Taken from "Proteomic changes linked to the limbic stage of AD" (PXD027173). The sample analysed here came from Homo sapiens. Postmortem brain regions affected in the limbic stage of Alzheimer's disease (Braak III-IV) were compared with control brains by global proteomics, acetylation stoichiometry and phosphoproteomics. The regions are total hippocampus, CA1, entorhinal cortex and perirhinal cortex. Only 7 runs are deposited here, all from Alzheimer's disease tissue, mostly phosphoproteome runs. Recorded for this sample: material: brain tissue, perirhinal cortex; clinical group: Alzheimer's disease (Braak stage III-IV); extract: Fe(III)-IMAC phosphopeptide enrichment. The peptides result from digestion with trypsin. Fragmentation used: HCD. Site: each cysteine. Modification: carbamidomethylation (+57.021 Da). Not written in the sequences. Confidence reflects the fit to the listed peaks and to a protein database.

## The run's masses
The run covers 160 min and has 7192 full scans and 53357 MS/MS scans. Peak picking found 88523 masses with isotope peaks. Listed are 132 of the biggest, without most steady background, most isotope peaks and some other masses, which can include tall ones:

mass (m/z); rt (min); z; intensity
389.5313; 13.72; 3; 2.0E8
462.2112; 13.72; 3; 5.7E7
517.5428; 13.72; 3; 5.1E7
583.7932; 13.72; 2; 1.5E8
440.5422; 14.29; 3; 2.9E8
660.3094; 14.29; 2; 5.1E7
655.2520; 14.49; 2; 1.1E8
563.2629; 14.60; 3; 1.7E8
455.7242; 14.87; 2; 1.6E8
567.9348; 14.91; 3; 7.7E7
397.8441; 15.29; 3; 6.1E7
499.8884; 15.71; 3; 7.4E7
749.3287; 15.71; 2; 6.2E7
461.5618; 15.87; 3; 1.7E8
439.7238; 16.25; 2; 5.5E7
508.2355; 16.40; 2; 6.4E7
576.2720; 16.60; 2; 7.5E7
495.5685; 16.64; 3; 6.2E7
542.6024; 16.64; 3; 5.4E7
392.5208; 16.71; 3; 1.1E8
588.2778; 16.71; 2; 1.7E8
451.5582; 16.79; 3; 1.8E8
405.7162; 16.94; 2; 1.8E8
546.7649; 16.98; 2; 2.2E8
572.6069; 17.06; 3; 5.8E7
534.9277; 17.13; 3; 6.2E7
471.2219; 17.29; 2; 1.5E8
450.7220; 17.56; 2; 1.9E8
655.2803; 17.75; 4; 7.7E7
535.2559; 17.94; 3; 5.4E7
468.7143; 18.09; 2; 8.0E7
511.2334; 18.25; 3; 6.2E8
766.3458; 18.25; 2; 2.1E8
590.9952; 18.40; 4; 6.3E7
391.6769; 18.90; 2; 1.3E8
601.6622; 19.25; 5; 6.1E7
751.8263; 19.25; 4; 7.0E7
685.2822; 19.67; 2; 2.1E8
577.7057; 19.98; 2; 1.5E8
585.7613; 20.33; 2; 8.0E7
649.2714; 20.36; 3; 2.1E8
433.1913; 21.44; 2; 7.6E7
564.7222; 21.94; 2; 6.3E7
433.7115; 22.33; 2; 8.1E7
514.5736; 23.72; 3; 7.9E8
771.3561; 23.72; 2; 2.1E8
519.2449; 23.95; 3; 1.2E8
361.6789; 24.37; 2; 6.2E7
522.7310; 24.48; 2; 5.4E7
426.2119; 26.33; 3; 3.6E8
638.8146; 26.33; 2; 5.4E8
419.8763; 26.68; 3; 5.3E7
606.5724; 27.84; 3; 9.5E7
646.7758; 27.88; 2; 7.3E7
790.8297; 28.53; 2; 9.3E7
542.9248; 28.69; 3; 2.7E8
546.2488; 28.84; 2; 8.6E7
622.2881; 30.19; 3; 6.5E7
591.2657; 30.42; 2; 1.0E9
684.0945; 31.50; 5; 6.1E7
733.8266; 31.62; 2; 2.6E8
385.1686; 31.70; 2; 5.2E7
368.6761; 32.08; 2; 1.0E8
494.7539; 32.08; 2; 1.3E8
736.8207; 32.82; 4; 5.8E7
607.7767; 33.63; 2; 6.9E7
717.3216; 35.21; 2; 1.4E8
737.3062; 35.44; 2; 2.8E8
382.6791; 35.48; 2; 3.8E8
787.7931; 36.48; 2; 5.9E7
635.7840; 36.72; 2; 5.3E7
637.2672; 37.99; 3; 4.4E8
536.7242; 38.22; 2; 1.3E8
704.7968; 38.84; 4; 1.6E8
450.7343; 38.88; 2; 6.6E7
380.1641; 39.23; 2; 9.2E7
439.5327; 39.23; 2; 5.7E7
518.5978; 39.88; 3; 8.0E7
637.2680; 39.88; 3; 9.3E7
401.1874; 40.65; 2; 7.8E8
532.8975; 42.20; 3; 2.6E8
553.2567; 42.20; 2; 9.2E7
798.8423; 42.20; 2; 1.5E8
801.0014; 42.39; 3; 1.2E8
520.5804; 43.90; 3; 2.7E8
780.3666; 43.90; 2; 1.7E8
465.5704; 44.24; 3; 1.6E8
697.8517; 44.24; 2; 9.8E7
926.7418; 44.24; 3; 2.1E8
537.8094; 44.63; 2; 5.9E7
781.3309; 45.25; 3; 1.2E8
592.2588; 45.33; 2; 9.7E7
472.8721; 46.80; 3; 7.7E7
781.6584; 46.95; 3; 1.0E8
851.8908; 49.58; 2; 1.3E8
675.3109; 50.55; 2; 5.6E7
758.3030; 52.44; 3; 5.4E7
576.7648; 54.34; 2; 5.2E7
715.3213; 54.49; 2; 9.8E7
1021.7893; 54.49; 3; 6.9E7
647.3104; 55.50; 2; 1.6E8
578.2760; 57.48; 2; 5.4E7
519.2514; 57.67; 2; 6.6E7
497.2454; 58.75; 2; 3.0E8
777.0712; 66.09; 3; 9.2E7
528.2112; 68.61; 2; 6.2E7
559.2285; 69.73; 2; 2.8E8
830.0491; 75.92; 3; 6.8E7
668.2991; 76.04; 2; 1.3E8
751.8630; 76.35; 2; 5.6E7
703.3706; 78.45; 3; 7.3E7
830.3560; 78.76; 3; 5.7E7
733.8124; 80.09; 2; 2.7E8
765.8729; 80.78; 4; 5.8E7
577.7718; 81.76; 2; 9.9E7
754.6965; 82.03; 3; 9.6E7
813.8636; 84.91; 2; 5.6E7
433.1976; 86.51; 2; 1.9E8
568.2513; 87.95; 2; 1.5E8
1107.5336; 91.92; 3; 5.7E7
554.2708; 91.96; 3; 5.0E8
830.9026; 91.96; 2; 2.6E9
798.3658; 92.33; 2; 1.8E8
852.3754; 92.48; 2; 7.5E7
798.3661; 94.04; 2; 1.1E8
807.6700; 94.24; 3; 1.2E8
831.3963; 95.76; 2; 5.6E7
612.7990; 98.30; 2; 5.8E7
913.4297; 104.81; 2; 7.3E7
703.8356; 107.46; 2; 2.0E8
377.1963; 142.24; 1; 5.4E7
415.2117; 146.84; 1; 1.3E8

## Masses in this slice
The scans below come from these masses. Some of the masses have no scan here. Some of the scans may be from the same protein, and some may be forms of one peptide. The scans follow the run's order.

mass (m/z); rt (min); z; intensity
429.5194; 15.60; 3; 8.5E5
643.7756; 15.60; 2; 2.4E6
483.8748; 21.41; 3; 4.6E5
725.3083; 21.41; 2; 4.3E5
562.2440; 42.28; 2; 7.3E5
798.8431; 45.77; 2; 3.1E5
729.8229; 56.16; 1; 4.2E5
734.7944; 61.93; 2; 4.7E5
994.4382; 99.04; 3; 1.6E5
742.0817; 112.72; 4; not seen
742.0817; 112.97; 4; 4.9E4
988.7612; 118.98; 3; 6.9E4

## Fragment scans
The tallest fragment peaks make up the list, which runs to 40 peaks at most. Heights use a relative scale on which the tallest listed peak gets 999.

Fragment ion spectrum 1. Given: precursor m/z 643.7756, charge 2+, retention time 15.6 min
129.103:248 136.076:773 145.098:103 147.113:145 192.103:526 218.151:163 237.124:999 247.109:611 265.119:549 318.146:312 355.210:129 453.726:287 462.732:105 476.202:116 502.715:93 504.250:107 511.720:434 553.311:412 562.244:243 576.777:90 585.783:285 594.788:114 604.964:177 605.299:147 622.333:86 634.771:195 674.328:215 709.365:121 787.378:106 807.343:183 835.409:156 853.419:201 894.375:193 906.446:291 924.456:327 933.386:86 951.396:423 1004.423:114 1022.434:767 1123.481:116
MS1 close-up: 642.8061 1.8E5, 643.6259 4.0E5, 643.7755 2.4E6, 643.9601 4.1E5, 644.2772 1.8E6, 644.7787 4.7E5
Peak annotations:
y1-H2O: 129.103
Imm-Y: 136.076
y1: 147.113
y2: 218.151
a2: 237.124
b2-H2O: 247.109
b2: 265.119
b3-H2O: 318.146
y3: 355.210
y10-H3PO4++: 462.732
y9++: 476.202
y10-H2O++: 502.715
y10++: 511.720
y5: 553.311
y11++: 562.244
prec-H3PO4++: 594.788
y6-H3PO4: 622.333
prec-H2O++: 634.771
y7-H3PO4: 709.365
y7: 807.343
y9-H3PO4: 853.419
y8: 894.375
y10-H3PO4: 924.456
y9-H2O: 933.386
y9: 951.396
y10-H2O: 1004.423
y10: 1022.434
y11: 1123.481
Assignment: YTAGSSS(+79.97)PTHAK - 95%
Source protein: Claudin-11 (CLDN11, O75508)

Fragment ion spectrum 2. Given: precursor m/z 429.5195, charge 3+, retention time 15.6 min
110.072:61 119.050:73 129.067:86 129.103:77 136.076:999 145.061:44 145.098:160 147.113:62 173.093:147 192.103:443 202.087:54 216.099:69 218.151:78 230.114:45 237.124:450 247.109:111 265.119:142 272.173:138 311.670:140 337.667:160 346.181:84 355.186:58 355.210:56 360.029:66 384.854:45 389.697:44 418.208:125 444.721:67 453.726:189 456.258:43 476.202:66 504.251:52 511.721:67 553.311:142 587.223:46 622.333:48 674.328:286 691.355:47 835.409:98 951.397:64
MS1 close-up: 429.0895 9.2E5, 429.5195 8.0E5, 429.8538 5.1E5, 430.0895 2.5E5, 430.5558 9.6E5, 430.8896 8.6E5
Same neutral mass as scan 1, at another charge and at about the same time. Recurring here: scan 1's b2, y1, y2, y3, y5, y9, y9++ and y10++.
Peak annotations:
Imm-H: 110.072
internal AG: 129.067
y1-H2O: 129.103
Imm-Y: 136.076
internal GS: 145.061
internal TA-CO: 145.098
y1: 147.113
internal TA: 173.093
internal AGS: 216.099
y2: 218.151
internal TAG: 230.114
a2: 237.124
b2-H2O: 247.109
b2: 265.119
y6-H3PO4++: 311.670
y7-H3PO4++: 355.186
y3: 355.210
y4: 456.258
y9++: 476.202
y10++: 511.721
y5: 553.311
y6-H3PO4: 622.333
y9: 951.397
Assignment: YTAGSSS(+79.97)PTHAK - 98%
Source protein: Claudin-11 (CLDN11, O75508)

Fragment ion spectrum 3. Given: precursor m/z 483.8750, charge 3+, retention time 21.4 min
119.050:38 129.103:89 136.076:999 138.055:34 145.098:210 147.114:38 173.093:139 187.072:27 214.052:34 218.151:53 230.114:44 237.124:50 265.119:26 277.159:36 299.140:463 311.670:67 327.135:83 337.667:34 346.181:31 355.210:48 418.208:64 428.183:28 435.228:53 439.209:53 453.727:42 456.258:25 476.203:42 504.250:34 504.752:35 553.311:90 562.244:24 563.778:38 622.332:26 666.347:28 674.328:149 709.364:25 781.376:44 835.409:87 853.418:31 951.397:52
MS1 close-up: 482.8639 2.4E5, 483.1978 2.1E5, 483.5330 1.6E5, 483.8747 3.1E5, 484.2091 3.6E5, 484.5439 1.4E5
Against scan 2, this peptide measures about 163.07 Da heavier. Recurring here: scan 2's y1, y2, y3, y4, y5, y9 and y9++. Moved by the same mass: that scan's b2 to 428.183 (b3 here).
Peak annotations:
y1-H2O: 129.103
Imm-Y: 136.076
internal TA-CO: 145.098
y1: 147.114
internal TA: 173.093
y2: 218.151
internal TAG: 230.114
internal YT-CO: 237.124
internal YT: 265.119
y5++: 277.159
a2: 299.140
y6-H3PO4++: 311.670
b2: 327.135
y3: 355.210
b3: 428.183
y4: 456.258
y9++: 476.203
y5: 553.311
y11++: 562.244
y6-H3PO4: 622.332
y7-H3PO4: 709.364
y9-H3PO4: 853.418
y9: 951.397
Assignment: YYTAGSSS(+79.97)PTHAK - 95%
Source protein: Claudin-11 (CLDN11, O75508)

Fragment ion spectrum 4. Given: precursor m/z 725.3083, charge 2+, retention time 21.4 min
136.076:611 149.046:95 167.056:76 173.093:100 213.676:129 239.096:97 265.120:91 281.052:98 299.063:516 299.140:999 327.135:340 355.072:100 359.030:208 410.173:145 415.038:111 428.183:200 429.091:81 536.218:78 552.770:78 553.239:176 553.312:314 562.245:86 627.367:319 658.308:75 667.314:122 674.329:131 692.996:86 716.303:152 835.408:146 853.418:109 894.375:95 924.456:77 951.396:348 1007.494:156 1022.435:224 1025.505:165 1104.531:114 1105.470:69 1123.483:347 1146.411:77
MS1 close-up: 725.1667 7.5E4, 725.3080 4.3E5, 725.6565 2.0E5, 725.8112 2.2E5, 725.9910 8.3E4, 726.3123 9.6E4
The same neutral mass as scan 3, in a different charge state and at about the same time. Recurring here: scan 3's b2, b3, y5, y9 and y11++.
Peak annotations:
Imm-Y: 136.076
internal TA: 173.093
internal YT: 265.120
a2: 299.140
b2: 327.135
b3-H2O: 410.173
b3: 428.183
y11-H2O++: 553.239
y5: 553.312
y11++: 562.245
prec-H2O++: 716.303
y9-H3PO4: 853.418
y8: 894.375
y10-H3PO4: 924.456
y9: 951.396
y10: 1022.435
y11-H3PO4: 1025.505
y11-H2O: 1105.470
y11: 1123.483
Assignment: YYTAGSSS(+79.97)PTHAK - 65%; YYTAGSS(+79.97)SPTHAK - 10%; YYTAGS(+79.97)SSPTHAK - 10%
The peaks do not settle the modification site.
Source protein: Claudin-11 (CLDN11, O75508)

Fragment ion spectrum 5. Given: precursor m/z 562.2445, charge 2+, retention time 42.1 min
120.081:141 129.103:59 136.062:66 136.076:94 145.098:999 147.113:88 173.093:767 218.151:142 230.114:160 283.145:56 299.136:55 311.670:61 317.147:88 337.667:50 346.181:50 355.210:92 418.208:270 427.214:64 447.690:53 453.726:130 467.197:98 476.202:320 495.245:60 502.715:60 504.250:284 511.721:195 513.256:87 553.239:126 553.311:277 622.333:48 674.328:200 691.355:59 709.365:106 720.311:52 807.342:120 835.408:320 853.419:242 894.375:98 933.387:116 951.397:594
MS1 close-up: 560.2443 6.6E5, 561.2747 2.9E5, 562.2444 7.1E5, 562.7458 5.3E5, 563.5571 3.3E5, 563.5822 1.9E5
Against scan 1, this peptide measures about 163.06 Da lighter. The peaks in common include scan 1's y2, y3, y5, y7, y8, y9, y9++ and y10++.
Peak annotations:
y1-H2O: 129.103
a2: 145.098
y1: 147.113
b2: 173.093
y2: 218.151
b3: 230.114
b4-H2O: 299.136
y6-H3PO4++: 311.670
b4: 317.147
y3: 355.210
y9-H3PO4++: 427.214
y8++: 447.690
y9-H2O++: 467.197
y9++: 476.202
y10-H2O++: 502.715
y10++: 511.721
prec-H3PO4++: 513.256
prec-H2O++: 553.239
y5: 553.311
y6-H3PO4: 622.333
y7-H3PO4: 709.365
y6: 720.311
y7: 807.342
y9-H3PO4: 853.419
y8: 894.375
y9-H2O: 933.387
y9: 951.397
Assignment: TAGSSS(+79.97)PTHAK - 99%
Source protein: Claudin-11 (CLDN11, O75508)

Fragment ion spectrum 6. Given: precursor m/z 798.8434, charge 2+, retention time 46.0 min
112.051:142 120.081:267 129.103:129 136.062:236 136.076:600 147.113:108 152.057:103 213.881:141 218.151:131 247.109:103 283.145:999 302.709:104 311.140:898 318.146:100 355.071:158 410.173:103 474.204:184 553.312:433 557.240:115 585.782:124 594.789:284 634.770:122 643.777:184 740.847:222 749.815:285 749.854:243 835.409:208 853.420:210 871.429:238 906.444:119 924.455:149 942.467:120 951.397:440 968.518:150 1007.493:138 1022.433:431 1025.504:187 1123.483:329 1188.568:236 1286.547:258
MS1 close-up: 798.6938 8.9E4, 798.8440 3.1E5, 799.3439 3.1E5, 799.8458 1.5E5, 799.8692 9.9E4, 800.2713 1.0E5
Against scan 3, this peptide measures about 147.07 Da heavier. The peaks in common include that scan's y1, y2, y5 and y9. Shifted by that mass: that scan's b2 to 474.204 (b3 here).
Peak annotations:
Imm-F: 120.081
y1-H2O: 129.103
Imm-Y: 136.076
y1: 147.113
y2: 218.151
a2: 283.145
b2: 311.140
b3: 474.204
y5: 553.312
b4-H2O: 557.240
y12-H3PO4++: 594.789
y12-H2O++: 634.770
y12++: 643.777
prec-H3PO4++: 749.854
y9-H3PO4: 853.420
y10-H3PO4: 924.455
y9: 951.397
y10: 1022.433
y11-H3PO4: 1025.504
y11: 1123.483
y12-H3PO4: 1188.568
y12: 1286.547
Assignment: FYYTAGSSS(+79.97)PTHAK - 80%; FYYTAGSS(+79.97)SPTHAK - 10%; FYYTAGS(+79.97)SSPTHAK - 5%
The peaks do not settle the modification site.
Source protein: Claudin-11 (CLDN11, O75508)

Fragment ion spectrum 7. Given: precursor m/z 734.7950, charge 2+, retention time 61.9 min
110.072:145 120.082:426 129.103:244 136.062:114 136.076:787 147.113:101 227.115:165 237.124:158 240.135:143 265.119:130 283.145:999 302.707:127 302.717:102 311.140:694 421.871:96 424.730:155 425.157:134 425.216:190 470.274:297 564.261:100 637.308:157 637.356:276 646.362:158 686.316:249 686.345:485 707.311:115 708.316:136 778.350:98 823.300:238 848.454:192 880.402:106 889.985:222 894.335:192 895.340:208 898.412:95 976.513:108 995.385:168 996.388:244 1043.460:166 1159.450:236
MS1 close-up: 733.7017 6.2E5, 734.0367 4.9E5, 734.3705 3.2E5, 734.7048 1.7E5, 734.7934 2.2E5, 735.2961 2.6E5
Peak annotations:
Imm-H: 110.072
Imm-F: 120.082
Imm-Y: 136.076
y2: 227.115
internal YT-CO: 237.124
internal YT: 265.119
a2: 283.145
b2: 311.140
y4: 425.216
y8: 823.300
y9: 894.335
y9 isotope: 895.340
y10: 995.385
Assignment: FYYTAGSSS(+79.97)PTHA - 70%; FYYTAGSS(+79.97)SPTHA - 15%; FYYTAGS(+79.97)SSPTHA - 10%
The peaks do not settle the modification site.
Source protein: Claudin-11 (CLDN11, O75508)

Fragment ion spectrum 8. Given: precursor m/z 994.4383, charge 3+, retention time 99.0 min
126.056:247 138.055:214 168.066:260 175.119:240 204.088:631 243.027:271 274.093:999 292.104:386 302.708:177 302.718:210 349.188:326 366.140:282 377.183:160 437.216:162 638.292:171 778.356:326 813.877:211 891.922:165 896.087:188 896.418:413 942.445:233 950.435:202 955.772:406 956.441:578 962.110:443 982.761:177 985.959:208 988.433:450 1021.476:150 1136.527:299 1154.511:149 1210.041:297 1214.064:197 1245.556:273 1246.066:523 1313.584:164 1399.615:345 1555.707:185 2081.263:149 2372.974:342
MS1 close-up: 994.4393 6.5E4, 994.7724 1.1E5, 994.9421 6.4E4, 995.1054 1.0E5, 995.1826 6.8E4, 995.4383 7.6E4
Peak annotations:
y15++: 778.356
y16++: 813.877
y18++: 891.922
y27+++: 896.087
y27+++ isotope: 896.418
y19++: 942.445
y20++: 985.959
prec-H2O+++: 988.433
y21++: 1021.476
y23++: 1136.527
y10: 1154.511
y24++: 1210.041
y25++: 1245.556
y25++ isotope: 1246.066
y13: 1399.615
y15: 1555.707
Assignment: QS(+79.97)PVAM(+15.99)ETASTGVAGVSSAMDHTFSTTSK - 90%
Source protein: Reticulon-1 (RTN1, Q16799)

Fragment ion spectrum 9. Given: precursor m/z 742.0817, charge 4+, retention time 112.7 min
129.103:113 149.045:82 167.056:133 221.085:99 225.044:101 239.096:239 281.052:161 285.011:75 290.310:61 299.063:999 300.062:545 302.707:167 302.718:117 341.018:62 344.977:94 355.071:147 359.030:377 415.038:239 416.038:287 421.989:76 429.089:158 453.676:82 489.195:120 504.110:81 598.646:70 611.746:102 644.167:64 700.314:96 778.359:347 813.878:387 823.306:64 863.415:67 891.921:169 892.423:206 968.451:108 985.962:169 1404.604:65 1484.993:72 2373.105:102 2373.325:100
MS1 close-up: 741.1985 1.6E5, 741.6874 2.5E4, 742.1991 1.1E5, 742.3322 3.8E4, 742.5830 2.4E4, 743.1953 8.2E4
Relative to scan 8, this peptide measures about 16.00 Da lighter. Recurring here: that scan's y15++, y16++, y18++ and y20++.
Peak annotations:
y1-H2O: 129.103
y13++: 700.314
y15++: 778.359
y16++: 813.878
b7: 823.306
y17++: 863.415
y18++: 891.921
y18++ isotope: 892.423
y20++: 985.962
Assignment: QS(+79.97)PVAMETASTGVAGVSSAMDHTFSTTSK - 90%
Source protein: Reticulon-1 (RTN1, Q16799)

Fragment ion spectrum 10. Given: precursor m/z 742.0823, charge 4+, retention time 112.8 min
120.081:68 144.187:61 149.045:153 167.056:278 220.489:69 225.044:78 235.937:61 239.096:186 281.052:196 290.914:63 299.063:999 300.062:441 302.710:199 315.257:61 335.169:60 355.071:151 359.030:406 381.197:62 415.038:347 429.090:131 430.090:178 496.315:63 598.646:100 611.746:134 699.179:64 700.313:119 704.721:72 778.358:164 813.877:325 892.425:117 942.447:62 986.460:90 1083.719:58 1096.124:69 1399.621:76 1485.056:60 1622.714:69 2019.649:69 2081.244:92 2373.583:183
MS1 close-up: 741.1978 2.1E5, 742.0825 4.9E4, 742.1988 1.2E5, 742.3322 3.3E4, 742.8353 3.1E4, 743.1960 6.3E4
Same precursor as scan 9 and at about the same time. Recurring here: scan 9's y13++, y15++ and y16++.
Peak annotations:
Imm-F: 120.081
y13++: 700.313
y15++: 778.358
y16++: 813.877
y19++: 942.447
y13: 1399.621
Assignment: QS(+79.97)PVAMETASTGVAGVSSAMDHTFSTTSK - 50%; QSPVAMETAS(+79.97)TGVAGVSSAMDHTFSTTSK - 5%
The peaks do not settle the modification site.
Source protein: Reticulon-1 (RTN1, Q16799), if the peptide is right

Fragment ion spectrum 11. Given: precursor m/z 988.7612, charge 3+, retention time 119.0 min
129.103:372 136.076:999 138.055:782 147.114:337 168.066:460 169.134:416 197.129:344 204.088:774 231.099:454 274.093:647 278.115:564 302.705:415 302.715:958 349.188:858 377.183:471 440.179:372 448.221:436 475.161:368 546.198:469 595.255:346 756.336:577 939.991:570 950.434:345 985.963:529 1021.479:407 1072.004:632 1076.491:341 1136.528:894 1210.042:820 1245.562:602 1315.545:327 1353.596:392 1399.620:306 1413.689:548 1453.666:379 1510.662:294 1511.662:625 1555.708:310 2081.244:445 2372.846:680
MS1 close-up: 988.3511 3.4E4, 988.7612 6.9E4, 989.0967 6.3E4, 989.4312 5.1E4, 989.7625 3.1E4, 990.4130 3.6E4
Compared with scan 8, this peptide measures about 17.03 Da lighter. Shared peaks include scan 8's y13, y15, y20++, y21++, y23++, y24++ and y25++.
Peak annotations:
y1-H2O: 129.103
y1: 147.114
b3-H3PO4: 278.115
b4-H3PO4: 377.183
b5-H3PO4: 448.221
b4: 475.161
b5: 546.198
b6-H3PO4: 595.255
y20++: 985.963
y21++: 1021.479
y22++: 1072.004
y23++: 1136.528
y24++: 1210.042
y25++: 1245.562
b26++: 1315.545
y13: 1399.620
y15: 1555.708
Assignment: (-17.03)-QS(+79.97)PVAM(+15.99)ETASTGVAGVSSAMDHTFSTTSK - 90%
Source protein: Reticulon-1 (RTN1, Q16799)

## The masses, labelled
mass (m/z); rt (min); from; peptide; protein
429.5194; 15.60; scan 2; YTAGSSS(+79.97)PTHAK; CLDN11
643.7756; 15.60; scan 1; YTAGSSS(+79.97)PTHAK; CLDN11
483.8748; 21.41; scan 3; YYTAGSSS(+79.97)PTHAK; CLDN11
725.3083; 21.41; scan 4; YYTAGSSS(+79.97)PTHAK (site uncertain); CLDN11
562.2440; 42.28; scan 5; TAGSSS(+79.97)PTHAK; CLDN11
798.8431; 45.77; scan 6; FYYTAGSSS(+79.97)PTHAK (site uncertain); CLDN11
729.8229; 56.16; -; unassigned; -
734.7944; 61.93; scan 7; FYYTAGSSS(+79.97)PTHA (site uncertain); CLDN11
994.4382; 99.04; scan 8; QS(+79.97)PVAM(+15.99)ETASTGVAGVSSAMDHTFSTTSK; RTN1
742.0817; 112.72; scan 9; QS(+79.97)PVAMETASTGVAGVSSAMDHTFSTTSK; RTN1
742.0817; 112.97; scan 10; QS(+79.97)PVAMETASTGVAGVSSAMDHTFSTTSK (uncertain); RTN1, if the peptide is right
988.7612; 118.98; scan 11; (-17.03)-QS(+79.97)PVAM(+15.99)ETASTGVAGVSSAMDHTFSTTSK; RTN1

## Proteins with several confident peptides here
- Scans 1, 2, 3, 4, 5, 6 and 7: 5 peptides of Claudin-11 (CLDN11, O75508). These scans cover residues 190-203 of its 207 residues.